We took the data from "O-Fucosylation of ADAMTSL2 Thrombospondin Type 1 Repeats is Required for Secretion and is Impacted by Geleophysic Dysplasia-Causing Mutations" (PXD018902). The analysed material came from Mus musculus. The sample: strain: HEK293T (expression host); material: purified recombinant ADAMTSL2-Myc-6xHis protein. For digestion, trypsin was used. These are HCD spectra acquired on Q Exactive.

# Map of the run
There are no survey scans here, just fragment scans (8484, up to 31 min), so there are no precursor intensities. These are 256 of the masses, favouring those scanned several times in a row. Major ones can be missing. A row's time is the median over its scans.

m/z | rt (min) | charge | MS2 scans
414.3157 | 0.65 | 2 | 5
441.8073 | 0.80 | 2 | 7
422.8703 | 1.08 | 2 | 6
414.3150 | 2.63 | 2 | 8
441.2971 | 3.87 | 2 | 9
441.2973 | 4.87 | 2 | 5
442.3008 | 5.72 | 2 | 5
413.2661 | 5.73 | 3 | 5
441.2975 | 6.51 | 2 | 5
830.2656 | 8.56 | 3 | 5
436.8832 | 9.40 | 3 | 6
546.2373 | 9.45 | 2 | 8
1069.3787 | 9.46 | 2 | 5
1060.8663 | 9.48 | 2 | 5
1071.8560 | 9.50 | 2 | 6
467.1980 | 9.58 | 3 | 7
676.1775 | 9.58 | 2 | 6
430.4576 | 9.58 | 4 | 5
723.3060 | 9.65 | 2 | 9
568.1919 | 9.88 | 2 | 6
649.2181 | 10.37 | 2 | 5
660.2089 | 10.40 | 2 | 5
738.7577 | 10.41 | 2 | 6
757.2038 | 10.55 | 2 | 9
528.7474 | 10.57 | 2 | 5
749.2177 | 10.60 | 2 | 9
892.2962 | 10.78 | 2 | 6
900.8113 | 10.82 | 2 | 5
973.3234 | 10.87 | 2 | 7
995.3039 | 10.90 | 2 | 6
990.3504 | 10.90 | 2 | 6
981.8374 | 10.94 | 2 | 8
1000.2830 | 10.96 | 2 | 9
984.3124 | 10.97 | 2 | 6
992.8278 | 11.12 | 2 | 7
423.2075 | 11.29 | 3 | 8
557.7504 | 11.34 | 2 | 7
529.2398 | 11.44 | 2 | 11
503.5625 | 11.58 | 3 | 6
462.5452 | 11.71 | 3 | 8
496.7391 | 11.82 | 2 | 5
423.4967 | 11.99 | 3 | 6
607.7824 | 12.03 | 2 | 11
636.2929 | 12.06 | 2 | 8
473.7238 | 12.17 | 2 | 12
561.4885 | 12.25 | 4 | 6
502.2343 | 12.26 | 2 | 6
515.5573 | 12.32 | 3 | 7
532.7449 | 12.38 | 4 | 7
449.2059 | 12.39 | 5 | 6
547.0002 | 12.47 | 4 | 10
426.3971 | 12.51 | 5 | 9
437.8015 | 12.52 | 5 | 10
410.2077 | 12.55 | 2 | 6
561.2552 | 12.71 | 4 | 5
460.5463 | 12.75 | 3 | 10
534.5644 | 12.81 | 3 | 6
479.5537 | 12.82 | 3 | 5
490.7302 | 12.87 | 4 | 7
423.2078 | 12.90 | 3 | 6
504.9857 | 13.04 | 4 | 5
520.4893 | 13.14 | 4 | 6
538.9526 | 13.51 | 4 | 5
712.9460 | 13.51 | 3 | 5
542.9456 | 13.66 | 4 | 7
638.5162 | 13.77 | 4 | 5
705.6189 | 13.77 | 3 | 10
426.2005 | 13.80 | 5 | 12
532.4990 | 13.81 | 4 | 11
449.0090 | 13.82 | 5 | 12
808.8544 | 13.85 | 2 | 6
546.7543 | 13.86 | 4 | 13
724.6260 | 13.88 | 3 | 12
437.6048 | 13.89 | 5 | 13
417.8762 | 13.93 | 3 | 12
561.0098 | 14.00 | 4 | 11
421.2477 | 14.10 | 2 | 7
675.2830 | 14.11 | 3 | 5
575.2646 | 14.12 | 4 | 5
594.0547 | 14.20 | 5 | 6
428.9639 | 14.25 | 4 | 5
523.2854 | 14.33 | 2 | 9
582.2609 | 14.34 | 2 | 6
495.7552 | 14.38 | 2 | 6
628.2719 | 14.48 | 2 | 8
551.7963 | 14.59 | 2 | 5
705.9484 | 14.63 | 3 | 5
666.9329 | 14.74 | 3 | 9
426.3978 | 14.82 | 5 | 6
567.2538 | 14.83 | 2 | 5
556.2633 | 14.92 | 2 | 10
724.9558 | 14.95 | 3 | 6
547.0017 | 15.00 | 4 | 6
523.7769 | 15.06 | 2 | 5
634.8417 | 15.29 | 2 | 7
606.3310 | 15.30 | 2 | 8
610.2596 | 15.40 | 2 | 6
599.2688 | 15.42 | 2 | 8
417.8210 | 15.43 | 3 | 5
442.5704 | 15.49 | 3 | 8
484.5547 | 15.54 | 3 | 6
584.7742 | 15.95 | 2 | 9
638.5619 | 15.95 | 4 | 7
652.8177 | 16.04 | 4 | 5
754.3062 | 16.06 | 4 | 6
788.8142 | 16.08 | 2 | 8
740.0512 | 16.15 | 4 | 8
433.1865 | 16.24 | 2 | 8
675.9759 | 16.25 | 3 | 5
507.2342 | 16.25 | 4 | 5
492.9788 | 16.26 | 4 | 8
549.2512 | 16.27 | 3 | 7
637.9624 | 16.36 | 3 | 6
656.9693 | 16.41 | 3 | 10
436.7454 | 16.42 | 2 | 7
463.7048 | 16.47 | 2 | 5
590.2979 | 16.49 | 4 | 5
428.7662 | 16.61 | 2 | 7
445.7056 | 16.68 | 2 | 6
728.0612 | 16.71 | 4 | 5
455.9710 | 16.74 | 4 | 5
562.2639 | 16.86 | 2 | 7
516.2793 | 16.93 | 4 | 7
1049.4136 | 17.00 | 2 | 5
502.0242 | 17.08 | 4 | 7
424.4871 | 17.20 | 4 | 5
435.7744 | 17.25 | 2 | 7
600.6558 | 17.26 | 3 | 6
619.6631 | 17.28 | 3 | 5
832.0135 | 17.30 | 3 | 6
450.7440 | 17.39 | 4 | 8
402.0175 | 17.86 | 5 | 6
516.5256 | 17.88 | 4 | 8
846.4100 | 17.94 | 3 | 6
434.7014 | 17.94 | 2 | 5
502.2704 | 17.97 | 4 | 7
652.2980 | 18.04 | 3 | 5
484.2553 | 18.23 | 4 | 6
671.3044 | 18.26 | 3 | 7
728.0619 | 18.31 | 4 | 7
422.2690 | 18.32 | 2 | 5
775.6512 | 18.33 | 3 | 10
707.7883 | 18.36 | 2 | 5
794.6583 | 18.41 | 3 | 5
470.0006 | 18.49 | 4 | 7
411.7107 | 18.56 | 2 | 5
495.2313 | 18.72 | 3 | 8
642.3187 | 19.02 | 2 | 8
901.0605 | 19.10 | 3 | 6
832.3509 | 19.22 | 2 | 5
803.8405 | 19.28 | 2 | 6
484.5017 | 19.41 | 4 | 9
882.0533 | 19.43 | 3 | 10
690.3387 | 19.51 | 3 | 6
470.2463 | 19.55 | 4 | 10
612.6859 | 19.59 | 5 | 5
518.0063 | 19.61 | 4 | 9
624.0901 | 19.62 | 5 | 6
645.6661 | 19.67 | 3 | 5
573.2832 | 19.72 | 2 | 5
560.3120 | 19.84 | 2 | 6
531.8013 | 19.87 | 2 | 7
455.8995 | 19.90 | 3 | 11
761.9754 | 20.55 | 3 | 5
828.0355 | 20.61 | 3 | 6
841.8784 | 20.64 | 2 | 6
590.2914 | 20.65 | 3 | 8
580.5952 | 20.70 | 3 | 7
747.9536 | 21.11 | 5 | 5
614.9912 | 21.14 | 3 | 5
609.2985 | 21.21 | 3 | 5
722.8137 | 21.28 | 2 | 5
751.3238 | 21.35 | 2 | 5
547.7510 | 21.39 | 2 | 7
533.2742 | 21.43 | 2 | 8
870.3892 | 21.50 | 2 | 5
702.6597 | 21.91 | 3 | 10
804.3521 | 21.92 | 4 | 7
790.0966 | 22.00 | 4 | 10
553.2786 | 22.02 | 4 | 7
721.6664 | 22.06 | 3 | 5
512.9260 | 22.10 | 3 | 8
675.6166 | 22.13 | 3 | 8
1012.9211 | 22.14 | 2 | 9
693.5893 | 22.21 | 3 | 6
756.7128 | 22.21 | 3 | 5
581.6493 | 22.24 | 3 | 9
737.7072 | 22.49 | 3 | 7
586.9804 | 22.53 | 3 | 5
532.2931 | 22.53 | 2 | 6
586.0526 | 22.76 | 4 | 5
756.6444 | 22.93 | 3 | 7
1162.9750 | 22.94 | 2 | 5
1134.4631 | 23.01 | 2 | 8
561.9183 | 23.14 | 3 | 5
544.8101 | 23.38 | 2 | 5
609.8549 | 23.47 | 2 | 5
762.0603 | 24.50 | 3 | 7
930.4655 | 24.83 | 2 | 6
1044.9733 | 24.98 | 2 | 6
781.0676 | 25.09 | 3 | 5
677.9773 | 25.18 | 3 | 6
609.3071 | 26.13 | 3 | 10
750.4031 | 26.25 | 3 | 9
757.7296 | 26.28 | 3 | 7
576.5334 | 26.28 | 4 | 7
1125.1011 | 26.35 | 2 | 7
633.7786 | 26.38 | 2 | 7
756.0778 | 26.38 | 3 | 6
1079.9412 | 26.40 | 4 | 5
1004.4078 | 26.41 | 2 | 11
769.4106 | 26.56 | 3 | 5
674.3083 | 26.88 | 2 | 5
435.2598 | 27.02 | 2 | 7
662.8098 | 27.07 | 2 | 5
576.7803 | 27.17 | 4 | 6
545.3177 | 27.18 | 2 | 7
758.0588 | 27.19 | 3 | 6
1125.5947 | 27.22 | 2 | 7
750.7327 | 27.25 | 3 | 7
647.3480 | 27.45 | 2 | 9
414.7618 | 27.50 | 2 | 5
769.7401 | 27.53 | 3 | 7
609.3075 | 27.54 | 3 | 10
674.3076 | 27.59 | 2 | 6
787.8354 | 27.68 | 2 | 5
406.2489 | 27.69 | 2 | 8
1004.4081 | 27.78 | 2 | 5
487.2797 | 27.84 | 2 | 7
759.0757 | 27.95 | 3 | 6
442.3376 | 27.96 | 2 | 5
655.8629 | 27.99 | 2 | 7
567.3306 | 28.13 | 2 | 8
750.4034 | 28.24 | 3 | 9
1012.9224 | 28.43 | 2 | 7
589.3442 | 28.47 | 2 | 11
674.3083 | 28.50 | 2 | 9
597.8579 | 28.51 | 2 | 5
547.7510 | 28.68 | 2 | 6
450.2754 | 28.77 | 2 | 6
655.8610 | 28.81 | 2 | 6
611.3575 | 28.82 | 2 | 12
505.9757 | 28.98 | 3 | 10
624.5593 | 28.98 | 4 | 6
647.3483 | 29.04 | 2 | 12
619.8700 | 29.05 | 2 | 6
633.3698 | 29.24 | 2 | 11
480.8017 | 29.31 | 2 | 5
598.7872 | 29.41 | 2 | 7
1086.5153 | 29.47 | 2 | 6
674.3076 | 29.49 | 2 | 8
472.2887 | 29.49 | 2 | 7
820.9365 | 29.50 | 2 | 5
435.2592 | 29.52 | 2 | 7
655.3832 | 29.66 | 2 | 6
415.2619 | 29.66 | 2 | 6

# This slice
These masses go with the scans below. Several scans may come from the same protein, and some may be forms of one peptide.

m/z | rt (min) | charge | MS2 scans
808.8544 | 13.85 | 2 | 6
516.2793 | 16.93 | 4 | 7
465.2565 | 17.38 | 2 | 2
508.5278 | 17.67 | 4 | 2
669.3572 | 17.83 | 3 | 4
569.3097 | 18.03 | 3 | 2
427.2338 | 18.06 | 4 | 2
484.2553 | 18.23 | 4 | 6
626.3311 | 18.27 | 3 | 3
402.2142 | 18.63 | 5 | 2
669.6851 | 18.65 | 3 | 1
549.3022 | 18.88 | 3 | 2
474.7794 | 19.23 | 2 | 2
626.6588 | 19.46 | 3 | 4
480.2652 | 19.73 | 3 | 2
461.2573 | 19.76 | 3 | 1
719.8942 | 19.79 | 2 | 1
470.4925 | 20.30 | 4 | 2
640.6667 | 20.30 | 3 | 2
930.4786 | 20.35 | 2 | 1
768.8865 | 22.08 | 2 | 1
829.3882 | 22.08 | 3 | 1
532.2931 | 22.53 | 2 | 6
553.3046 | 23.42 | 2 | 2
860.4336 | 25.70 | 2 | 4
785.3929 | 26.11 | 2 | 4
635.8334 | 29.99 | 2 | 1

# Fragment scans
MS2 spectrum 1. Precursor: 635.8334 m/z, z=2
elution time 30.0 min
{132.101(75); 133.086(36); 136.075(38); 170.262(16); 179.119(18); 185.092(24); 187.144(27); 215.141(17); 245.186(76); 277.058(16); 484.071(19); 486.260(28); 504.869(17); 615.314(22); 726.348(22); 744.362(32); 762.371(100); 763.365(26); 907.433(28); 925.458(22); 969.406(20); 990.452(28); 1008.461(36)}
Interpreted peaks:
  132.10 y1
  245.19 y2
  185.09 b2
  486.26 b5
  762.37 b7
  615.31 b6-H2O
  744.36 b7-H2O
  907.43 b8-H2O
  1008.46 b9-H2O
  187.14 IT-CO internal
  215.14 IT internal
  136.08 Y immonium
Assignment: SPSITFEYTLL, confident
From: ADAMTS-like protein 2 (Adamtsl2, Q7TSK7)

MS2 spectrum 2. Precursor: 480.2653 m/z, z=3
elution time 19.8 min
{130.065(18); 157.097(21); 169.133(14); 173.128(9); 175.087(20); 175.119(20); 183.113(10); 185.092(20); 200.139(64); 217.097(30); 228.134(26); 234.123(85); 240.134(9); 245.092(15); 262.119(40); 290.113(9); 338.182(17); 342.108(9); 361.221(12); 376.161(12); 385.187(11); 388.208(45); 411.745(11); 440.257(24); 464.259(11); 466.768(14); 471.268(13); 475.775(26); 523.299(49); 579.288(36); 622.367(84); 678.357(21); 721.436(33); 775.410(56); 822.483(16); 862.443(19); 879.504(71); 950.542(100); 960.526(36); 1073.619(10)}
Interpreted peaks:
  175.12 y1
  338.18 y2
  523.30 y3
  622.37 y4
  721.44 y5
  361.22 y5++
  822.48 y6
  411.75 y6++
  879.50 y7
  440.26 y7++
  950.54 y8
  475.78 y8++
  262.12 b2
  376.16 b3
  466.77 y8-H2O++
  245.09 b2-NH3
  234.12 a2
  200.14 NI-CO internal
  228.13 NI internal
Assignment: NFNIAGTVVK(cam)YR, probable
From: ADAMTS-like protein 2 (Adamtsl2, Q7TSK7)

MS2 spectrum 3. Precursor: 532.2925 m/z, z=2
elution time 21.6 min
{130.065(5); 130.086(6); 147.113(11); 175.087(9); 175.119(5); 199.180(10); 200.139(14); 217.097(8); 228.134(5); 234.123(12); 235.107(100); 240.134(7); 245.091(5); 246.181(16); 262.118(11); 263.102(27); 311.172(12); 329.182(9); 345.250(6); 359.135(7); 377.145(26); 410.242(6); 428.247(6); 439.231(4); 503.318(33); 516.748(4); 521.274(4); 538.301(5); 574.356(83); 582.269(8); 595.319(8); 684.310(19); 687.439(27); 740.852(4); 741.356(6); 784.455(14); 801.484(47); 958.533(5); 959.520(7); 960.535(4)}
Interpreted peaks:
  147.11 y1
  246.18 y2
  345.25 y3
  503.32 y5
  574.36 y6
  687.44 y7
  801.48 y8
  263.10 b2
  377.15 b3
  130.09 y1-NH3
  784.46 y8-NH3
  245.09 b2-H2O
  359.14 b3-H2O
  235.11 a2
  200.14 NI-CO internal
  228.13 NI internal
  234.12 FN-CO internal
  262.12 FN internal
  329.18 AGTV internal
Assignment: N(deam)FNIAGTVVK, probable
From: ADAMTS-like protein 2 (Adamtsl2, Q7TSK7)

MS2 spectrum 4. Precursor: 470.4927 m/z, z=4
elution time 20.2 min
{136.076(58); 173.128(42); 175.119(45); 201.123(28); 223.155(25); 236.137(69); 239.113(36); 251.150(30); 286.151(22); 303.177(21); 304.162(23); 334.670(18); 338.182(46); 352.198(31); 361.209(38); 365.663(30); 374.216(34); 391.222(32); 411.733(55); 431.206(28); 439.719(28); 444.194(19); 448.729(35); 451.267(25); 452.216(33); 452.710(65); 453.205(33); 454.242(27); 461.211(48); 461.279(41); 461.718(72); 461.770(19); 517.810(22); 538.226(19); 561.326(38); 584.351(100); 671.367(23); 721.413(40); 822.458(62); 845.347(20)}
Interpreted peaks:
  175.12 y1
  303.18 y3
  374.22 y4
  236.14 y5++
  584.35 y6
  721.41 y7
  361.21 y7++
  822.46 y8
  411.73 y8++
  517.81 y10++
  561.33 y11++
  671.37 y13++
  538.23 b5
  845.35 b8
  286.15 y3-NH3
  454.24 y5-NH3
  173.13 SL-CO internal
  201.12 SL internal
  223.16 HL-CO internal
  239.11 TH internal
  251.15 HL internal
  338.18 VTH internal
  352.20 THI internal
  451.27 LVTH internal
  136.08 Y immonium
Assignment: GN(deam)N(deam)HLGYSLVTHIPAGAR, probable
From: ADAMTS-like protein 2 (Adamtsl2, Q7TSK7)

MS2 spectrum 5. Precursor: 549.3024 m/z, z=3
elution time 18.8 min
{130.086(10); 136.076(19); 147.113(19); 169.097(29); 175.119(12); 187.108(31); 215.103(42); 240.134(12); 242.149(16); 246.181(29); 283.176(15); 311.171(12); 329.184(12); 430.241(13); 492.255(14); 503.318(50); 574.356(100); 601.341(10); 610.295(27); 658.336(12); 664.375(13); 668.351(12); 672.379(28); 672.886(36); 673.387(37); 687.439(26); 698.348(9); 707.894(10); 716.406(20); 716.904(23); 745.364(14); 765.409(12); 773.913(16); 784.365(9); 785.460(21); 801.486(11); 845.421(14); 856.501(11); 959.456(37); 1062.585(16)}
Relative to scan 3, the neutral mass is about 582.31 Da heavier. Recurring here: scan 3's y1, y2, y5, y6, y7 and y8. Shifted by that mass: scan 3's b2 to 845.42 (b7 here), b3 to 959.46 (b8 here).
Interpreted peaks:
  147.11 y1
  246.18 y2
  503.32 y5
  574.36 y6
  687.44 y7
  801.49 y8
  1062.59 y10
  672.89 y12++
  716.41 y13++
  773.91 y14++
  215.10 b2
  698.35 b6
  845.42 b7
  959.46 b8
  130.09 y1-NH3
  664.38 y12-NH3++
  707.89 y13-NH3++
  765.41 y14-NH3++
  187.11 a2
  242.15 IAG internal
  283.18 PK(cam) internal
  329.18 AGTV internal
  673.39 y12++ isotope
  716.90 y13++ isotope
Assignment: VDSPK(cam)NFNIAGTVVK, likely
From: ADAMTS-like protein 2 (Adamtsl2, Q7TSK7), if the peptide is right

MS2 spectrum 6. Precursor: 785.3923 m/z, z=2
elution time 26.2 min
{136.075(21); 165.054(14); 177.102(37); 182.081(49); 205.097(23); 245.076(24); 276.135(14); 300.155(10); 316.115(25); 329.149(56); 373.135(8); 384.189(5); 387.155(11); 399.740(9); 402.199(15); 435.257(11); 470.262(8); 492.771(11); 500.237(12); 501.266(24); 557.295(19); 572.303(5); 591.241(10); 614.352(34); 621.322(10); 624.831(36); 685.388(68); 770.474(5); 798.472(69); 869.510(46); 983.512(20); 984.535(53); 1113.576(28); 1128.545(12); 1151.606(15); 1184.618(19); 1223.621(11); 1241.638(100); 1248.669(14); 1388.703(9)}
Interpreted peaks:
  182.08 y1
  329.15 y2
  402.20 b4
  501.27 b5
  614.35 b6
  685.39 b7
  798.47 b8
  399.74 b8++
  869.51 b9
  435.26 b9++
  984.54 b10
  492.77 b10++
  1113.58 b11
  557.30 b11++
  1184.62 b12
  1241.64 b13
  621.32 b13++
  1388.70 b14
  384.19 b4-H2O
  1223.62 b13-H2O
  770.47 a8
  177.10 GF-CO internal
  205.10 GF internal
  245.08 DE internal
  276.14 AGF internal
  300.16 LAD internal
  316.12 ADE internal
  373.14 DEAG internal
  136.08 Y immonium
Assignment: KSADVLALADEAGFY, confident
From: ADAMTS-like protein 2 (Adamtsl2, Q7TSK7)

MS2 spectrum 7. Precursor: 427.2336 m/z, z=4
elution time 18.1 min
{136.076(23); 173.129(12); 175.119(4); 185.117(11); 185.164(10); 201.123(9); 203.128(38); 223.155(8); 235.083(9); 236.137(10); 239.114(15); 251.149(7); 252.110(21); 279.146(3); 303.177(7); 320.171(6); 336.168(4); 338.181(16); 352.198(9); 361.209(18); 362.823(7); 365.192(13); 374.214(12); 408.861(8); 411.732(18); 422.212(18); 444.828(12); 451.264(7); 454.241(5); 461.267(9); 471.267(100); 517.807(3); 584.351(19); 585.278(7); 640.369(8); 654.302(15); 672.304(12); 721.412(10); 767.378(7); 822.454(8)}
Compared with scan 4, the neutral mass is about 173.04 Da lighter. Recurring here: scan 4's y4, y5++, y6, y7, y7++, y8, y8++ and y10++. Moved by the same mass: that scan's b5 to 365.19 (b3 here), b8 to 672.30 (b6 here).
Interpreted peaks:
  175.12 y1
  303.18 y3
  374.21 y4
  471.27 y5
  236.14 y5++
  584.35 y6
  721.41 y7
  361.21 y7++
  822.45 y8
  411.73 y8++
  461.27 y9++
  517.81 y10++
  252.11 b2
  365.19 b3
  422.21 b4
  585.28 b5
  672.30 b6
  454.24 y5-NH3
  235.08 b2-NH3
  654.30 b6-H2O
  767.38 b7-H2O
  173.13 SL-CO internal
  201.12 SL internal
  223.16 HL-CO internal
  239.11 TH internal
  251.15 HL internal
  320.17 VTH-H2O internal
  338.18 VTH internal
  352.20 THI internal
  451.26 LVTH internal
  136.08 Y immonium
Assignment: NHLGYSLVTHIPAGAR, confident
From: ADAMTS-like protein 2 (Adamtsl2, Q7TSK7)

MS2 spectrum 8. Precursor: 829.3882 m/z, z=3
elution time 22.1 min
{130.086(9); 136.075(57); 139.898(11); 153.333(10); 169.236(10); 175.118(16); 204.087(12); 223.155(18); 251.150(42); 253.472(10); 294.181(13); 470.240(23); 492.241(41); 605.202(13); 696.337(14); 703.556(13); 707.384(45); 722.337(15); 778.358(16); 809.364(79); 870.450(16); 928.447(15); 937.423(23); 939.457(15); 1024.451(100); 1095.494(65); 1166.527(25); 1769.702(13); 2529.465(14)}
Interpreted peaks:
  175.12 y1
  492.24 y4
  722.34 y6
  809.36 y7
  937.42 y8
  1024.45 y9
  1095.49 y10
  1166.53 y11
  251.15 b2
  707.38 b6
  870.45 b7
  696.34 b12++
  470.24 b8-H2O++
  223.16 a2
  294.18 PPV internal
  136.08 Y immonium
Assignment: HLPPVYYSFSEAASQSTESTER, confident
From: ADAMTS-like protein 2 (Adamtsl2, Q7TSK7)

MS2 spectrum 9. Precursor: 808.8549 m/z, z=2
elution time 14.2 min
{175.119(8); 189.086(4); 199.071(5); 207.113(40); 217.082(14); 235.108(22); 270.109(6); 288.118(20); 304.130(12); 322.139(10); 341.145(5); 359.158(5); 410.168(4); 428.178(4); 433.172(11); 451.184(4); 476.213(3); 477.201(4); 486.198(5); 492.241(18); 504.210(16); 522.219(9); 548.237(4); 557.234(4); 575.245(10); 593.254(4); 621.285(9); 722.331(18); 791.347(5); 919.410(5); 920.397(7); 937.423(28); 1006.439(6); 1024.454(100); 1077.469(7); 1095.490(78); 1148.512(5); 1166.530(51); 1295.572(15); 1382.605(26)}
Against scan 8, the neutral mass is about 869.45 Da lighter. Recurring here: that scan's y1, y4, y6, y8, y9, y10 and y11.
Interpreted peaks:
  175.12 y1
  492.24 y4
  621.29 y5
  722.33 y6
  937.42 y8
  1024.45 y9
  1095.49 y10
  1166.53 y11
  1295.57 y12
  1382.61 y13
  235.11 b2
  322.14 b3
  451.18 b4
  522.22 b5
  593.25 b6
  791.35 y7-H2O
  919.41 y8-H2O
  920.40 y8-NH3
  1006.44 y9-H2O
  1148.51 y11-H2O
  304.13 b3-H2O
  433.17 b4-H2O
  504.21 b5-H2O
  575.25 b6-H2O
  207.11 a2
  189.09 ST internal
  199.07 SE-H2O internal
  217.08 SE internal
  270.11 SEA-H2O internal
  288.12 SEA internal
  359.16 SEAA internal
Assignment: SFSEAASQSTESTER, confident
From: ADAMTS-like protein 2 (Adamtsl2, Q7TSK7)

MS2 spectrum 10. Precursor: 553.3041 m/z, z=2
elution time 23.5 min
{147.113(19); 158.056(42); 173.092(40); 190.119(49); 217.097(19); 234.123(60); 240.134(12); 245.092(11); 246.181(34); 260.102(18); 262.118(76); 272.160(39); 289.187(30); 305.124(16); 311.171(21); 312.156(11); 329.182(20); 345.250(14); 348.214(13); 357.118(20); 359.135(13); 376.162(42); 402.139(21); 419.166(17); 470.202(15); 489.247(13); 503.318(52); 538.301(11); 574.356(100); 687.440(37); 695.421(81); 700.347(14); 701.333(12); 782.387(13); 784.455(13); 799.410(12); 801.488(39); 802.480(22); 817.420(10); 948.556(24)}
Relative to scan 3, this peptide measures about 42.02 Da heavier. The peaks in common include that scan's y1, y2, y3, y5, y6, y7 and y8. Moved by the same mass: that scan's b2 to 305.12, b3 to 419.17.
Interpreted peaks:
  147.11 y1
  246.18 y2
  345.25 y3
  503.32 y5
  574.36 y6
  687.44 y7
  801.49 y8
  948.56 y9
  158.06 b1
  305.12 b2
  419.17 b3
  784.46 y8-NH3
  402.14 b3-NH3
  329.18 AGTV internal
Assignment: (carb)-NFNIAGTVVK, probable
From: ADAMTS-like protein 2 (Adamtsl2, Q7TSK7)

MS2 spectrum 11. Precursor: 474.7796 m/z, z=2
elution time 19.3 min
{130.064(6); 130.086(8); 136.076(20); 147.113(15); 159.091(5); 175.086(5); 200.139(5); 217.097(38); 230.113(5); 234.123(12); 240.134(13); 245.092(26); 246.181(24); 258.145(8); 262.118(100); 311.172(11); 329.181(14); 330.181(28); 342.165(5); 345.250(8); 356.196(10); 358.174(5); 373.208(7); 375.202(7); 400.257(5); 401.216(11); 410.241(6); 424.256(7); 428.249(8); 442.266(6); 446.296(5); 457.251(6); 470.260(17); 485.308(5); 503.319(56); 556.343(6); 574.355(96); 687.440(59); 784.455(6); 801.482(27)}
Compared with scan 3, this peptide measures about 115.03 Da lighter. Recurring here: scan 3's y1, y2, y3, y5, y6, y7 and y8. Moved by the same mass: that scan's b3 to 262.12 (b2 here).
Interpreted peaks:
  147.11 y1
  246.18 y2
  345.25 y3
  446.30 y4
  503.32 y5
  574.36 y6
  687.44 y7
  801.48 y8
  262.12 b2
  375.20 b3
  130.09 y1-NH3
  485.31 y5-H2O
  556.34 y6-H2O
  784.46 y8-NH3
  245.09 b2-NH3
  358.17 b3-NH3
  234.12 a2
  230.11 AGT internal
  240.13 GTV-H2O internal
  258.15 GTV internal
  329.18 AGTV internal
Assignment: FNIAGTVVK, confident
From: ADAMTS-like protein 2 (Adamtsl2, Q7TSK7)

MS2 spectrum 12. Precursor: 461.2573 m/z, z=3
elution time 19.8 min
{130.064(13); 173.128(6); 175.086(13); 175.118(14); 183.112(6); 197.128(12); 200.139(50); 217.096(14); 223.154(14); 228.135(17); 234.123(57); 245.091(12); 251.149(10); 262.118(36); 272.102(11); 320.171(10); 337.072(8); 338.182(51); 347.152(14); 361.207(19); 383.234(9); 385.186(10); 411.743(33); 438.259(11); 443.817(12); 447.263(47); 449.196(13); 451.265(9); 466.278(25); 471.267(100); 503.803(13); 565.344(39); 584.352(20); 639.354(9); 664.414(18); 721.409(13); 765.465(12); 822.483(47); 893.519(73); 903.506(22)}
Relative to scan 2, this peptide measures about 57.02 Da lighter. The peaks in common include that scan's b2, y1 and y2. Shifted by that mass, divided by the ion's charge: scan 2's y3 to 466.28, y4 to 565.34, y5 to 664.41, y6 to 765.47, y6++ to 383.23.
Interpreted peaks:
  175.12 y1
  338.18 y2
  466.28 y3
  565.34 y4
  664.41 y5
  765.47 y6
  383.23 y6++
  822.48 y7
  411.74 y7++
  893.52 y8
  447.26 y8++
  503.80 y9++
  262.12 b2
  320.17 y2-H2O
  438.26 y8-H2O++
  245.09 b2-NH3
  234.12 a2
  200.14 NI-CO internal
  228.14 NI internal
Assignment: NFNIAGTVVKYR, confident
From: ADAMTS-like protein 2 (Adamtsl2, Q7TSK7)

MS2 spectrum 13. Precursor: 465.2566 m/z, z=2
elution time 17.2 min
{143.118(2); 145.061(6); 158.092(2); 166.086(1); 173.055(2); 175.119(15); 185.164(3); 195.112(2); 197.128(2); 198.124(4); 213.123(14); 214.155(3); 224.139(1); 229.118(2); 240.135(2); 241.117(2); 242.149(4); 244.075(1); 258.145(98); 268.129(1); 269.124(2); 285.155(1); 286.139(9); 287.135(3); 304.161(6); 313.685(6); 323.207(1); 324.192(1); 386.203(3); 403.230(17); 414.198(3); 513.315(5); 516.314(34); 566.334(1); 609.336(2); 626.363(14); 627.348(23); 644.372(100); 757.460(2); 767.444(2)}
Interpreted peaks:
  175.12 y1
  304.16 y2
  403.23 y3
  516.31 y4
  644.37 y5
  757.46 y6
  173.06 b1
  286.14 b2
  414.20 b3
  158.09 y1-NH3
  287.14 y2-NH3
  627.35 y5-NH3
  313.69 y5-H2O++
  268.13 b2-H2O
  145.06 a1
  258.15 a2
  386.20 a3
  214.16 IQ-CO internal
  229.12 VE internal
  242.15 IQ internal
Assignment: (cam)-DIQIVER, likely or D(cam)IQIVER, unlikely
The doubt is over which residue is modified.
From: ADAMTS-like protein 2 (Adamtsl2, Q7TSK7)

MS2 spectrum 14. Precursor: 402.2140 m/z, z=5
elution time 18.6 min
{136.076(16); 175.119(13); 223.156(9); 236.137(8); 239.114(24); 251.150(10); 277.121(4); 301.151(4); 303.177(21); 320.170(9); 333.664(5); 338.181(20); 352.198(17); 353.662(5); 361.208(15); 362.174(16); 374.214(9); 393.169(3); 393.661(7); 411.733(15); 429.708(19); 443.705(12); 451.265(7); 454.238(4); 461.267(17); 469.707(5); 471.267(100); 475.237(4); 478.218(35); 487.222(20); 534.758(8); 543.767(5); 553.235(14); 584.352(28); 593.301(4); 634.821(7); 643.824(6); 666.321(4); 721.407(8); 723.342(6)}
Against scan 4, the neutral mass is about 128.09 Da heavier. The peaks in common include scan 4's y1, y3, y4, y5++, y6, y7, y7++ and y8++. Moved by the same mass: that scan's b5 to 666.32 (b6 here).
Interpreted peaks:
  175.12 y1
  303.18 y3
  374.21 y4
  471.27 y5
  236.14 y5++
  584.35 y6
  721.41 y7
  361.21 y7++
  411.73 y8++
  461.27 y9++
  301.15 b3
  553.24 b5
  277.12 b5++
  666.32 b6
  333.66 b6++
  723.34 b7
  362.17 b7++
  443.71 b8++
  487.22 b9++
  543.77 b10++
  593.30 b11++
  643.82 b12++
  475.24 b13+++
  454.24 y5-NH3
  353.66 b7-NH3++
  478.22 b9-H2O++
  534.76 b10-H2O++
  634.82 b12-H2O++
  223.16 HL-CO internal
  239.11 TH internal
  251.15 HL internal
  320.17 VTH-H2O internal
  338.18 VTH internal
  352.20 THI internal
  451.27 LVTH internal
  136.08 Y immonium
Assignment: KGN(deam)N(deam)HLGYSLVTHIPAGAR, probable
From: ADAMTS-like protein 2 (Adamtsl2, Q7TSK7)

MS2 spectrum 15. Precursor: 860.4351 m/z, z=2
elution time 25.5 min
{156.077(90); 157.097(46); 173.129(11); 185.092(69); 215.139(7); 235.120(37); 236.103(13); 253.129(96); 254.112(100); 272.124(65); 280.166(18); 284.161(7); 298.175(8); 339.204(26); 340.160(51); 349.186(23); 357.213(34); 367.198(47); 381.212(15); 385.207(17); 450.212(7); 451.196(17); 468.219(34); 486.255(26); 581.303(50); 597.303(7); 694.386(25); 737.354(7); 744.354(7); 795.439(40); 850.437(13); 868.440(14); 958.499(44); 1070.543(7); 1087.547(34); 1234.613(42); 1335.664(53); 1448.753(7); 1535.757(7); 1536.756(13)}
Compared with scan 1, the neutral mass is about 449.20 Da heavier. The peaks in common include scan 1's b2 and b5. Shifted by that mass: that scan's y1 to 581.30 (y5 here), y2 to 694.39 (y6 here).
Interpreted peaks:
  156.08 y1
  253.13 y2
  340.16 y3
  468.22 y4
  581.30 y5
  694.39 y6
  795.44 y7
  958.50 y8
  1087.55 y9
  1234.61 y10
  1335.66 y11
  1448.75 y12
  185.09 b2
  272.12 b3
  385.21 b4
  486.26 b5
  235.12 y2-H2O
  450.21 y4-H2O
  451.20 y4-NH3
  254.11 b3-H2O
  367.20 b4-H2O
  744.35 b7-H2O
  157.10 a2
  357.21 a4
  215.14 IT internal
  280.17 PSI-H2O internal
  298.18 PSI internal
Assignment: SPSITFEYTLLQSPH, confident
From: ADAMTS-like protein 2 (Adamtsl2, Q7TSK7)

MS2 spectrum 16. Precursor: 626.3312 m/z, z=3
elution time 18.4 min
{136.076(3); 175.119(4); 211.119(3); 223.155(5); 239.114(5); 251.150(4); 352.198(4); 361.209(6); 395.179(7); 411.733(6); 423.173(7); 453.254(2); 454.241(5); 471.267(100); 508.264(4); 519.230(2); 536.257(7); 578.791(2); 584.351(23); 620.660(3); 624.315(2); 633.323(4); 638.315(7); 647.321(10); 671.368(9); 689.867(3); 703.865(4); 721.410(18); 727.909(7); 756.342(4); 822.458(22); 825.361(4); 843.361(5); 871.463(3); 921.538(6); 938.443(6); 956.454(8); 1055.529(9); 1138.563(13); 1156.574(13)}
Against scan 4, the neutral mass is about 1.97 Da lighter. Recurring here: scan 4's y1, y6, y7, y7++, y8, y8++ and y13++. Shifted by that mass: scan 4's b5 to 536.26.
Interpreted peaks:
  175.12 y1
  471.27 y5
  584.35 y6
  721.41 y7
  361.21 y7++
  822.46 y8
  411.73 y8++
  671.37 y13++
  727.91 y14++
  423.17 b4
  536.26 b5
  756.34 b7
  956.45 b9
  1055.53 b10
  1156.57 b11
  578.79 b11++
  647.32 b12++
  703.87 b13++
  454.24 y5-NH3
  519.23 b5-NH3
  825.36 b8-H2O
  938.44 b9-H2O
  1138.56 b11-H2O
  638.32 b12-H2O++
  395.18 a4
  508.26 a5
  620.66 prec-NH3+++
  211.12 TH-CO internal
  223.16 HL-CO internal
  239.11 TH internal
  251.15 HL internal
  352.20 THI internal
  136.08 Y immonium
Assignment: GNNHLGYSLVTHIPAGAR, confident
From: ADAMTS-like protein 2 (Adamtsl2, Q7TSK7)

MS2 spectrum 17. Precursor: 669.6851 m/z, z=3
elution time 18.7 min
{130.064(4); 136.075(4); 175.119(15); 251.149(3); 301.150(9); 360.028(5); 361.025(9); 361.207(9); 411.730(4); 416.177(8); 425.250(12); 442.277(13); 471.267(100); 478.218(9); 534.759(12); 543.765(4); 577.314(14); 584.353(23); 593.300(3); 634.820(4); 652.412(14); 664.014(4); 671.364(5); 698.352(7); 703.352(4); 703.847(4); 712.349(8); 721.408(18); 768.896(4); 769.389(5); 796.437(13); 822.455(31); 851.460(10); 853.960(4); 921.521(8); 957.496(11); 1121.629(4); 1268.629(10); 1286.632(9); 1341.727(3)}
The same neutral mass as scan 14, in a different charge state and at about the same time. The peaks in common include that scan's b10++, b11++, y1, y5, y6, y7, y7++ and y8++.
Interpreted peaks:
  175.12 y1
  471.27 y5
  584.35 y6
  721.41 y7
  361.21 y7++
  822.46 y8
  411.73 y8++
  921.52 y9
  1121.63 y11
  1341.73 y13
  671.36 y13++
  796.44 y15++
  853.96 y16++
  301.15 b3
  416.18 b4
  543.77 b10++
  593.30 b11++
  1286.63 b12
  712.35 b13++
  768.90 b14++
  478.22 b9-H2O++
  534.76 b10-H2O++
  1268.63 b12-H2O
  634.82 b12-H2O++
  703.35 b13-H2O++
  703.85 b13-NH3++
  664.01 prec-NH3+++
  251.15 HL internal
  136.08 Y immonium
Assignment: KGN(deam)N(deam)HLGYSLVTHIPAGAR, probable
From: ADAMTS-like protein 2 (Adamtsl2, Q7TSK7)

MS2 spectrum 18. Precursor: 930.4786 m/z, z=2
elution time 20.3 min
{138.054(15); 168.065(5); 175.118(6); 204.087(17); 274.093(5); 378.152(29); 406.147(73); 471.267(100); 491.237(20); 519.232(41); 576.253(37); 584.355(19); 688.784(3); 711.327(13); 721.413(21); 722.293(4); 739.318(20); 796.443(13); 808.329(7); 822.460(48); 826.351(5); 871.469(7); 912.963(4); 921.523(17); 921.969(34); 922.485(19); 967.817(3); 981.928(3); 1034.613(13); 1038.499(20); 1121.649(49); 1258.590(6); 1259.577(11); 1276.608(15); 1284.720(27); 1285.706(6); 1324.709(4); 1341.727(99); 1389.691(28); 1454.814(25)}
Interpreted peaks:
  175.12 y1
  471.27 y5
  584.36 y6
  721.41 y7
  822.46 y8
  921.52 y9
  1034.61 y10
  1121.65 y11
  1284.72 y12
  1341.73 y13
  1454.81 y14
  796.44 y15++
  406.15 b4
  519.23 b5
  576.25 b6
  739.32 b7
  826.35 b8
  1038.50 b10
  1276.61 b12
  1389.69 b13
  1324.71 y13-NH3
  722.29 b7-NH3
  808.33 b8-H2O
  1258.59 b12-H2O
  1259.58 b12-NH3
  378.15 a4
  491.24 a5
  711.33 a7
  921.97 prec-NH3++
Assignment: GN(-nh3)NHLGYSLVTHIPAGAR, unlikely or GNN(-nh3)HLGYSLVTHIPAGAR, unlikely
The doubt is over which residue is modified.
From: ADAMTS-like protein 2 (Adamtsl2, Q7TSK7), if the peptide is right

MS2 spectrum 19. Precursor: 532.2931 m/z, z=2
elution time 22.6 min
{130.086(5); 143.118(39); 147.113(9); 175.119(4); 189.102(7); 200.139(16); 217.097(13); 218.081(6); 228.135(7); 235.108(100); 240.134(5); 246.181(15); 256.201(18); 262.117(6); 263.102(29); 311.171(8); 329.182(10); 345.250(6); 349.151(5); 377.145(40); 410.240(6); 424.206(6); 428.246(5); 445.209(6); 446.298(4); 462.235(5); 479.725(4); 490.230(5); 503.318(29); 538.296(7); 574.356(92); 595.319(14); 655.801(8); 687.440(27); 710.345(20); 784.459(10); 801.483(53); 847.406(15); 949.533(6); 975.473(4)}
The same precursor as scan 3. The peaks in common include scan 3's b3, y1, y2, y3, y5, y6, y7 and y8.
Interpreted peaks:
  147.11 y1
  246.18 y2
  345.25 y3
  446.30 y4
  503.32 y5
  574.36 y6
  687.44 y7
  801.48 y8
  263.10 b2
  377.15 b3
  490.23 b4
  130.09 y1-NH3
  784.46 y8-NH3
  235.11 a2
  349.15 a3
  462.24 a4
  200.14 NI-CO internal
  228.14 NI internal
  262.12 FN internal
  329.18 AGTV internal
Assignment: N(deam)FNIAGTVVK, probable
From: ADAMTS-like protein 2 (Adamtsl2, Q7TSK7)

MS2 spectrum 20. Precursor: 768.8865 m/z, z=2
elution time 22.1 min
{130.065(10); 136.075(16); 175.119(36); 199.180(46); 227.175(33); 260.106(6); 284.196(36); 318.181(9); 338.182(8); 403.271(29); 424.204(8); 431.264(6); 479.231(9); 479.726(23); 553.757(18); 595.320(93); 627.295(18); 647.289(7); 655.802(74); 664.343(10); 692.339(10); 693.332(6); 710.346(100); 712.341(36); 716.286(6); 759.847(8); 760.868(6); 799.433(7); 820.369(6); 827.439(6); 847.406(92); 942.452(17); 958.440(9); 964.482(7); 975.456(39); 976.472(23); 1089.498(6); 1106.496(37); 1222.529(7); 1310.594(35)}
Interpreted peaks:
  175.12 y1
  338.18 y2
  595.32 y5
  710.35 y6
  847.41 y7
  424.20 y7++
  975.46 y8
  1106.50 y9
  553.76 y9++
  627.30 y10++
  1310.59 y11
  655.80 y11++
  712.34 y12++
  227.18 b2
  284.20 b3
  431.26 b4
  942.45 b8
  692.34 y6-H2O
  958.44 y8-NH3
  479.23 y8-H2O++
  479.73 y8-NH3++
  647.29 y11-NH3++
  199.18 a2
  403.27 a4
  260.11 MQ internal
  318.18 LGF internal
  136.08 Y immonium
Assignment: LLGFMQHN(deam)GSLYR, confident
From: ADAMTS-like protein 2 (Adamtsl2, Q7TSK7)

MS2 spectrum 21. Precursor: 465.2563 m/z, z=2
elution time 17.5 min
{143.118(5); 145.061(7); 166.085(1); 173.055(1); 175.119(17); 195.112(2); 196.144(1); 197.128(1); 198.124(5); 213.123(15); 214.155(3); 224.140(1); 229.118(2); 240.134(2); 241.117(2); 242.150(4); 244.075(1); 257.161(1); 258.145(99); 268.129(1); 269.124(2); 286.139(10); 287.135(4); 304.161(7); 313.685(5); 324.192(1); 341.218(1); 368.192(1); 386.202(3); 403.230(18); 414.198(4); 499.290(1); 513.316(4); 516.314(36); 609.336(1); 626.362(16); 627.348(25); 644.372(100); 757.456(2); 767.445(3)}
Interpreted peaks:
  175.12 y1
  304.16 y2
  403.23 y3
  516.31 y4
  644.37 y5
  757.46 y6
  173.06 b1
  286.14 b2
  414.20 b3
  287.14 y2-NH3
  499.29 y4-NH3
  627.35 y5-NH3
  313.69 y5-H2O++
  268.13 b2-H2O
  145.06 a1
  258.15 a2
  386.20 a3
  214.16 IQ-CO internal
  229.12 VE internal
  242.15 IQ internal
  341.22 QIV internal
Assignment: (cam)-DIQIVER, likely or D(cam)IQIVER, unlikely
The doubt is over which residue is modified.
From: ADAMTS-like protein 2 (Adamtsl2, Q7TSK7)

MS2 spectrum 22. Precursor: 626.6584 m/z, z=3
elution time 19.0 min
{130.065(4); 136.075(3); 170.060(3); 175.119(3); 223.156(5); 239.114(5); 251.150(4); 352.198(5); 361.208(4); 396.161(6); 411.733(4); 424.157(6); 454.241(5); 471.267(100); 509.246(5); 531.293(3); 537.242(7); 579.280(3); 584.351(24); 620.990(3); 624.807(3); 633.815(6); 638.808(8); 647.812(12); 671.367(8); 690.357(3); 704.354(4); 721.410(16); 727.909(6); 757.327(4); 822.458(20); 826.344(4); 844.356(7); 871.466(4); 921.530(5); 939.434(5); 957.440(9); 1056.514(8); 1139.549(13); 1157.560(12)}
Interpreted peaks:
  175.12 y1
  471.27 y5
  584.35 y6
  721.41 y7
  361.21 y7++
  822.46 y8
  411.73 y8++
  921.53 y9
  671.37 y13++
  727.91 y14++
  531.29 y15+++
  424.16 b4
  537.24 b5
  757.33 b7
  844.36 b8
  957.44 b9
  1056.51 b10
  1157.56 b11
  579.28 b11++
  647.81 b12++
  704.35 b13++
  454.24 y5-NH3
  826.34 b8-H2O
  939.43 b9-H2O
  1139.55 b11-H2O
  638.81 b12-H2O++
  396.16 a4
  509.25 a5
  620.99 prec-NH3+++
  223.16 HL-CO internal
  239.11 TH internal
  251.15 HL internal
  352.20 THI internal
  136.08 Y immonium
Assignment: GN(deam)NHLGYSLVTHIPAGAR, possible or GNN(deam)HLGYSLVTHIPAGAR, possible
The doubt is over which residue is modified.
From: ADAMTS-like protein 2 (Adamtsl2, Q7TSK7)

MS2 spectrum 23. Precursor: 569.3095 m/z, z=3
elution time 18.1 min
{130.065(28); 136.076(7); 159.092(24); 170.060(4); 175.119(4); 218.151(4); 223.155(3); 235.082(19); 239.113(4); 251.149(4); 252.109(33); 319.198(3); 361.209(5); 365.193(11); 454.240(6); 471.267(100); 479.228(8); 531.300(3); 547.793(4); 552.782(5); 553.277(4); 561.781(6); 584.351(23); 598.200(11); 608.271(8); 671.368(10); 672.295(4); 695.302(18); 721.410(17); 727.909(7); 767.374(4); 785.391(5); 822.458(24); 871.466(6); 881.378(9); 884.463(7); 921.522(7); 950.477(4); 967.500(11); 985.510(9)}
The same neutral mass as scan 7, in a different charge state and at about the same time. The peaks in common include that scan's b2, b3, y1, y5, y6, y7, y7++ and y8.
Interpreted peaks:
  175.12 y1
  471.27 y5
  584.35 y6
  721.41 y7
  361.21 y7++
  822.46 y8
  921.52 y9
  671.37 y13++
  727.91 y14++
  252.11 b2
  365.19 b3
  785.39 b7
  884.46 b8
  985.51 b9
  454.24 y5-NH3
  235.08 b2-NH3
  967.50 b9-H2O
  552.78 b10-H2O++
  553.28 b10-NH3++
  223.16 HL-CO internal
  239.11 TH internal
  251.15 HL internal
  136.08 Y immonium
Assignment: NHLGYSLVTHIPAGAR, confident
From: ADAMTS-like protein 2 (Adamtsl2, Q7TSK7)

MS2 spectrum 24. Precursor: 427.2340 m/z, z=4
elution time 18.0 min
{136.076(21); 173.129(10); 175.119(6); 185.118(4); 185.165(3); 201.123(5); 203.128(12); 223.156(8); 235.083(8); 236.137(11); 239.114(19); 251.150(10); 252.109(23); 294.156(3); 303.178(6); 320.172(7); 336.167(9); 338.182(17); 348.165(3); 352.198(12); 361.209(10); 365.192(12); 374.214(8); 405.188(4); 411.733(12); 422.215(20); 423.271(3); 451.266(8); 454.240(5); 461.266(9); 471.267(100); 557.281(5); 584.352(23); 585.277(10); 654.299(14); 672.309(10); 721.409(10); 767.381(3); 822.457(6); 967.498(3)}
The same neutral mass as scan 23, in a different charge state and at about the same time. Shared peaks include scan 23's b2, b3, y1, y5, y6, y7, y7++ and y8.
Interpreted peaks:
  175.12 y1
  303.18 y3
  374.21 y4
  471.27 y5
  236.14 y5++
  584.35 y6
  721.41 y7
  361.21 y7++
  822.46 y8
  411.73 y8++
  461.27 y9++
  252.11 b2
  365.19 b3
  422.22 b4
  585.28 b5
  672.31 b6
  454.24 y5-NH3
  235.08 b2-NH3
  348.17 b3-NH3
  405.19 b4-NH3
  654.30 b6-H2O
  767.38 b7-H2O
  967.50 b9-H2O
  557.28 a5
  173.13 SL-CO internal
  201.12 SL internal
  223.16 HL-CO internal
  239.11 TH internal
  251.15 HL internal
  320.17 VTH-H2O internal
  338.18 VTH internal
  352.20 THI internal
  451.27 LVTH internal
  136.08 Y immonium
Assignment: NHLGYSLVTHIPAGAR, confident
From: ADAMTS-like protein 2 (Adamtsl2, Q7TSK7)

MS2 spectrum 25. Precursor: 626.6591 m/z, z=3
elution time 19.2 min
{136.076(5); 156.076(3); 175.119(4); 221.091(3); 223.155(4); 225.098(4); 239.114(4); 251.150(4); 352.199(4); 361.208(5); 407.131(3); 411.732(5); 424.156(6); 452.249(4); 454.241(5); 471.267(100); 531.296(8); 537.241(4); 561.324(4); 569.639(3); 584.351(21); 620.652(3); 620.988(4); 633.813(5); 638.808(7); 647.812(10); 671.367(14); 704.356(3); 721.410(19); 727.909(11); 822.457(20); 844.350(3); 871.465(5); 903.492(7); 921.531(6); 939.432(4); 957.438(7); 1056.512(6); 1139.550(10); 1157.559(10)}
Against scan 4, the neutral mass is about 0.99 Da lighter. Recurring here: scan 4's y1, y6, y7, y7++, y8, y8++, y11++ and y13++. Shifted by that mass: scan 4's b5 to 537.24, b8 to 844.35.
Interpreted peaks:
  175.12 y1
  471.27 y5
  584.35 y6
  721.41 y7
  361.21 y7++
  822.46 y8
  411.73 y8++
  921.53 y9
  561.32 y11++
  671.37 y13++
  727.91 y14++
  531.30 y15+++
  424.16 b4
  537.24 b5
  844.35 b8
  957.44 b9
  1056.51 b10
  1157.56 b11
  647.81 b12++
  704.36 b13++
  454.24 y5-NH3
  407.13 b4-NH3
  939.43 b9-H2O
  1139.55 b11-H2O
  638.81 b12-H2O++
  620.65 prec-H2O+++
  620.99 prec-NH3+++
  221.09 GY internal
  223.16 HL-CO internal
  239.11 TH internal
  251.15 HL internal
  352.20 THI internal
  136.08 Y immonium
Assignment: GN(deam)NHLGYSLVTHIPAGAR, likely or GNN(deam)HLGYSLVTHIPAGAR, unlikely
The doubt is over which residue is modified.
From: ADAMTS-like protein 2 (Adamtsl2, Q7TSK7)

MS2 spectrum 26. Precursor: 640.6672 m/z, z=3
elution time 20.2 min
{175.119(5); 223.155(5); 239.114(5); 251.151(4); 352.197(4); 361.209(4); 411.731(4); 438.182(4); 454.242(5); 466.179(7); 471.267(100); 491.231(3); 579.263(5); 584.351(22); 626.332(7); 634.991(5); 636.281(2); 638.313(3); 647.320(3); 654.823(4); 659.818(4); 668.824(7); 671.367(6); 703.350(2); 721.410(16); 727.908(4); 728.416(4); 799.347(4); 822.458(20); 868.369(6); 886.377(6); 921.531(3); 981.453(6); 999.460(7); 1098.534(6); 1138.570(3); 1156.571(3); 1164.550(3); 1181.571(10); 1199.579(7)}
Relative to scan 16, the neutral mass is about 43.01 Da heavier. Shared peaks include scan 16's y5, y6, y7, y7++, y8, y8++, y13++ and y14++. Moved by the same mass: scan 16's b4 to 466.18, b5 to 579.26, b7 to 799.35, b9 to 999.46, b10 to 1098.53.
Interpreted peaks:
  175.12 y1
  471.27 y5
  584.35 y6
  721.41 y7
  361.21 y7++
  822.46 y8
  411.73 y8++
  921.53 y9
  671.37 y13++
  727.91 y14++
  466.18 b4
  579.26 b5
  636.28 b6
  799.35 b7
  886.38 b8
  999.46 b9
  1098.53 b10
  1199.58 b11
  668.82 b12++
  454.24 y5-NH3
  868.37 b8-H2O
  981.45 b9-H2O
  491.23 b9-H2O++
  1181.57 b11-H2O
  659.82 b12-H2O++
  438.18 a4
  634.99 prec-NH3+++
  223.16 HL-CO internal
  239.11 TH internal
  251.15 HL internal
  352.20 THI internal
  728.42 y14++ isotope
Assignment: (carb)-GNNHLGYSLVTHIPAGAR, likely
From: ADAMTS-like protein 2 (Adamtsl2, Q7TSK7), if the peptide is right

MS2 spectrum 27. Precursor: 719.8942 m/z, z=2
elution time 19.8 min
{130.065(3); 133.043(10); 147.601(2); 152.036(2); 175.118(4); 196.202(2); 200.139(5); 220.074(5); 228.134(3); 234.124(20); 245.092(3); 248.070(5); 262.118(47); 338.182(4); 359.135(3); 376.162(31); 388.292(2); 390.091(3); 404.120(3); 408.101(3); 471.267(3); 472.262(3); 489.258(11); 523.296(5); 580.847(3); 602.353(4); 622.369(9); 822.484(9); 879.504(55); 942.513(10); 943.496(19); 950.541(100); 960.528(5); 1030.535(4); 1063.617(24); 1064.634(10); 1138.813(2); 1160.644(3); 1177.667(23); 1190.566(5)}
Same neutral mass as scan 2, at another charge and at about the same time. Shared peaks include that scan's b3, y1, y2, y3, y4, y6, y7 and y8.
Interpreted peaks:
  175.12 y1
  338.18 y2
  523.30 y3
  622.37 y4
  822.48 y6
  879.50 y7
  950.54 y8
  1063.62 y9
  1177.67 y10
  262.12 b2
  376.16 b3
  1160.64 y10-NH3
  245.09 b2-NH3
  359.14 b3-NH3
  234.12 a2
  200.14 NI-CO internal
  228.13 NI internal
Assignment: NFNIAGTVVK(cam)YR, probable
From: ADAMTS-like protein 2 (Adamtsl2, Q7TSK7)

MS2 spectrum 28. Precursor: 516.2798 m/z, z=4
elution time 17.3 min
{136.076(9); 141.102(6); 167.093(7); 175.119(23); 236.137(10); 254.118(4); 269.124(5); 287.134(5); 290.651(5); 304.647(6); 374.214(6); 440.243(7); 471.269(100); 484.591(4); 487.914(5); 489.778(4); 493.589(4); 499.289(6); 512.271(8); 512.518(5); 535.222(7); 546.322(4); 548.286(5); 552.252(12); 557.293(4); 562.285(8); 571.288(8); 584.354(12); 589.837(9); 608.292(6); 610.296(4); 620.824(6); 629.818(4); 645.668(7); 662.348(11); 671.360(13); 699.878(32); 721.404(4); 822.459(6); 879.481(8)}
Interpreted peaks: nothing assigned
Assignment: no reliable match

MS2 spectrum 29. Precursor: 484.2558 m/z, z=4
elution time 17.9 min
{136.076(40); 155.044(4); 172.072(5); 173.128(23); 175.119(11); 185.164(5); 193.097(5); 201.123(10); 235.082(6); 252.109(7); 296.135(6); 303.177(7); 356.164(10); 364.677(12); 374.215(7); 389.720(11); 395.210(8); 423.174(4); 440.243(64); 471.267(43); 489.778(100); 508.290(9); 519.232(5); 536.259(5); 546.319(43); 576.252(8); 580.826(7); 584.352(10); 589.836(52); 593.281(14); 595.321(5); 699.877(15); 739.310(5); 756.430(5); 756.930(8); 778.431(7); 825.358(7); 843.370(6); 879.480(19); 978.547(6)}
Compared with scan 16, the neutral mass is about 57.02 Da heavier. Recurring here: that scan's b4, b5, y1, y5 and y6. Moved by the same mass, divided by the ion's charge: scan 16's y7 to 778.43, y7++ to 389.72, y8 to 879.48, y8++ to 440.24, y13++ to 699.88.
Interpreted peaks:
  175.12 y1
  303.18 y3
  374.22 y4
  471.27 y5
  584.35 y6
  778.43 y7
  389.72 y7++
  879.48 y8
  440.24 y8++
  978.55 y9
  489.78 y9++
  546.32 y10++
  589.84 y11++
  699.88 y13++
  172.07 b2
  423.17 b4
  536.26 b5
  593.28 b6
  843.37 b8
  580.83 y11-H2O++
  155.04 b2-NH3
  519.23 b5-NH3
  576.25 b6-NH3
  739.31 b7-NH3
  825.36 b8-H2O
  173.13 SL-CO internal
  201.12 SL internal
  252.11 NH internal
  296.14 TH(cam) internal
  508.29 LVTH(cam) internal
  136.08 Y immonium
Assignment: GNNHLGYSLVTH(cam)IPAGAR, probable
From: ADAMTS-like protein 2 (Adamtsl2, Q7TSK7)

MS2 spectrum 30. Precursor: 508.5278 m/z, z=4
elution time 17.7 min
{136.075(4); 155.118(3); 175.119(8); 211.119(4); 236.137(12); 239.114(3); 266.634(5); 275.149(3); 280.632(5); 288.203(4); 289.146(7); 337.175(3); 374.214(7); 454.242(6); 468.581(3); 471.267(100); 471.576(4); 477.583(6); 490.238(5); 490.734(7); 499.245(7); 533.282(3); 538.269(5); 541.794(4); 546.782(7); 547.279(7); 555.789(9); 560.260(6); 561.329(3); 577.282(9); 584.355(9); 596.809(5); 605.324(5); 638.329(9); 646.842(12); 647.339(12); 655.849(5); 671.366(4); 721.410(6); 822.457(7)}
Relative to scan 14, the neutral mass is about 24.05 Da heavier. The peaks in common include that scan's y1, y4, y5, y5++, y6 and y7. Shifted by that mass, divided by the ion's charge: that scan's b5 to 577.28, b5++ to 289.15, b9++ to 499.25, b10++ to 555.79, b11++ to 605.32.
Interpreted peaks:
  175.12 y1
  374.21 y4
  471.27 y5
  236.14 y5++
  584.36 y6
  721.41 y7
  822.46 y8
  561.33 y11++
  671.37 y13++
  155.12 b1
  577.28 b5
  289.15 b5++
  499.25 b9++
  555.79 b10++
  605.32 b11++
  655.85 b12++
  454.24 y5-NH3
  560.26 b5-NH3
  280.63 b5-NH3++
  337.18 b6-NH3++
  490.24 b9-H2O++
  490.73 b9-NH3++
  546.78 b10-H2O++
  547.28 b10-NH3++
  596.81 b11-NH3++
  646.84 b12-H2O++
  647.34 b12-NH3++
  211.12 TH-CO internal
  239.11 TH internal
  136.08 Y immonium
Assignment: (+26)-KGNNHLGYSLVTHIPAGAR, probable
From: ADAMTS-like protein 2 (Adamtsl2, Q7TSK7)

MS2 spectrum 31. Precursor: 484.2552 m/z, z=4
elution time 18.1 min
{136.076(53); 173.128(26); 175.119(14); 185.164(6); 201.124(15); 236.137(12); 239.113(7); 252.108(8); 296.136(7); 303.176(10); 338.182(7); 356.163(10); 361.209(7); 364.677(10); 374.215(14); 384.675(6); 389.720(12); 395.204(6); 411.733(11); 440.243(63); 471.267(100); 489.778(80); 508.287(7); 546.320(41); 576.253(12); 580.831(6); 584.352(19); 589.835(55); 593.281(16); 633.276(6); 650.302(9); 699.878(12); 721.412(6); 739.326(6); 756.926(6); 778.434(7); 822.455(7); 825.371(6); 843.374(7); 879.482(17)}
Same precursor as scan 29 and at about the same time. The peaks in common include that scan's y7, y7++, y8, y8++, y9++, y10++, y11++ and y13++.
Interpreted peaks:
  175.12 y1
  303.18 y3
  374.22 y4
  471.27 y5
  236.14 y5++
  584.35 y6
  778.43 y7
  389.72 y7++
  879.48 y8
  440.24 y8++
  489.78 y9++
  546.32 y10++
  589.84 y11++
  699.88 y13++
  593.28 b6
  843.37 b8
  580.83 y11-H2O++
  576.25 b6-NH3
  825.37 b8-H2O
  173.13 SL-CO internal
  201.12 SL internal
  252.11 NH internal
  296.14 TH(cam) internal
  395.20 VTH(cam) internal
  508.29 LVTH(cam) internal
  136.08 Y immonium
Assignment: GNNHLGYSLVTH(cam)IPAGAR, likely
From: ADAMTS-like protein 2 (Adamtsl2, Q7TSK7), if the peptide is right

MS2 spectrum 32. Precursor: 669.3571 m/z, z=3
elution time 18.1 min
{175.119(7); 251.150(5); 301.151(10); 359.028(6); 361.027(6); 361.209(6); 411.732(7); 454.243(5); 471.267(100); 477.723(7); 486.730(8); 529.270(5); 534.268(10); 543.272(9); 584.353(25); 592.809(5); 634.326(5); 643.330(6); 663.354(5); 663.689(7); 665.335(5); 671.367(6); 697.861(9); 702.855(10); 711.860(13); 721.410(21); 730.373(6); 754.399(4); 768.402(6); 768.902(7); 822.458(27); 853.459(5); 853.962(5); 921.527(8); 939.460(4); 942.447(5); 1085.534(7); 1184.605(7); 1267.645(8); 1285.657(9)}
Relative to scan 17, the neutral mass is about 0.98 Da lighter. Shared peaks include that scan's y5, y6, y7, y7++, y8, y8++, y9 and y13++. Moved by the same mass, divided by the ion's charge: that scan's b10++ to 543.27, b11++ to 592.81, b12 to 1285.66, b13++ to 711.86, b14++ to 768.40.
Interpreted peaks:
  175.12 y1
  471.27 y5
  584.35 y6
  721.41 y7
  361.21 y7++
  822.46 y8
  411.73 y8++
  921.53 y9
  671.37 y13++
  853.46 y16++
  301.15 b3
  665.34 b6
  486.73 b9++
  1085.53 b10
  543.27 b10++
  1184.61 b11
  592.81 b11++
  1285.66 b12
  643.33 b12++
  711.86 b13++
  768.40 b14++
  454.24 y5-NH3
  477.72 b9-H2O++
  534.27 b10-H2O++
  1267.65 b12-H2O
  634.33 b12-H2O++
  702.86 b13-H2O++
  663.35 prec-H2O+++
  251.15 HL internal
  663.69 prec-H2O+++ isotope
  768.90 b14++ isotope
  853.96 y16++ isotope
Assignment: KGN(deam)NHLGYSLVTHIPAGAR, probable or KGNN(deam)HLGYSLVTHIPAGAR, unlikely
The doubt is over which residue is modified.
From: ADAMTS-like protein 2 (Adamtsl2, Q7TSK7)

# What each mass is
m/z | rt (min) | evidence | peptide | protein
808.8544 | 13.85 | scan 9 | SFSEAASQSTESTER | Adamtsl2
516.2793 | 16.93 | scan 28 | unlabelled | -
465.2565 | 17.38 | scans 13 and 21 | (cam)-DIQIVER (site uncertain) | Adamtsl2
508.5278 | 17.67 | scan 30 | (+26)-KGNNHLGYSLVTHIPAGAR | Adamtsl2
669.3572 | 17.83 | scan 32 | KGN(deam)NHLGYSLVTHIPAGAR (site uncertain) | Adamtsl2
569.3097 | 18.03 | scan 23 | NHLGYSLVTHIPAGAR | Adamtsl2
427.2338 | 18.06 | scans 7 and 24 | NHLGYSLVTHIPAGAR | Adamtsl2
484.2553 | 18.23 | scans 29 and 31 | GNNHLGYSLVTH(cam)IPAGAR | Adamtsl2
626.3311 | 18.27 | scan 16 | GNNHLGYSLVTHIPAGAR | Adamtsl2
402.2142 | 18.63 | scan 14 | KGN(deam)N(deam)HLGYSLVTHIPAGAR | Adamtsl2
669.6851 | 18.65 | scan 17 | KGN(deam)N(deam)HLGYSLVTHIPAGAR | Adamtsl2
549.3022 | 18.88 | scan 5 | VDSPK(cam)NFNIAGTVVK (uncertain) | Adamtsl2, if the peptide is right
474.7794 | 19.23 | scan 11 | FNIAGTVVK | Adamtsl2
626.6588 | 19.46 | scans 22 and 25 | GN(deam)NHLGYSLVTHIPAGAR (site uncertain) | Adamtsl2
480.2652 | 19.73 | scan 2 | NFNIAGTVVK(cam)YR | Adamtsl2
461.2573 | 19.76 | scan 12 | NFNIAGTVVKYR | Adamtsl2
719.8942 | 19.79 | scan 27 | NFNIAGTVVK(cam)YR | Adamtsl2
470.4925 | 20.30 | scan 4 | GN(deam)N(deam)HLGYSLVTHIPAGAR | Adamtsl2
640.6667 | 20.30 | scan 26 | (carb)-GNNHLGYSLVTHIPAGAR (uncertain) | Adamtsl2, if the peptide is right
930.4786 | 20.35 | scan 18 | GN(-nh3)NHLGYSLVTHIPAGAR (only a guess) | Adamtsl2, if the peptide is right
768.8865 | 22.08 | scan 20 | LLGFMQHN(deam)GSLYR | Adamtsl2
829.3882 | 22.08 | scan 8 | HLPPVYYSFSEAASQSTESTER | Adamtsl2
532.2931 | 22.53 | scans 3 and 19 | N(deam)FNIAGTVVK | Adamtsl2
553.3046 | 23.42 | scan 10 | (carb)-NFNIAGTVVK | Adamtsl2
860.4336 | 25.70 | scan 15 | SPSITFEYTLLQSPH | Adamtsl2
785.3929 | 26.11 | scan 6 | KSADVLALADEAGFY | Adamtsl2
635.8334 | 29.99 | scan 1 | SPSITFEYTLL | Adamtsl2

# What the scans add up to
- Scans 1, 2, 3, 4, 6, 7, 8, 9, 10, 11, 12, 13, 14, 15, 16, 17, 19, 20, 21, 22, 23, 24, 25, 27, 29, 30 and 32: 13 peptides of ADAMTS-like protein 2 (Adamtsl2, Q7TSK7). These scans cover residues 222-247, 249-263, 276-287, 321-335, 338-359 and 367-379 of its 957 residues. Scans 5, 18, 26 and 31 may belong here too.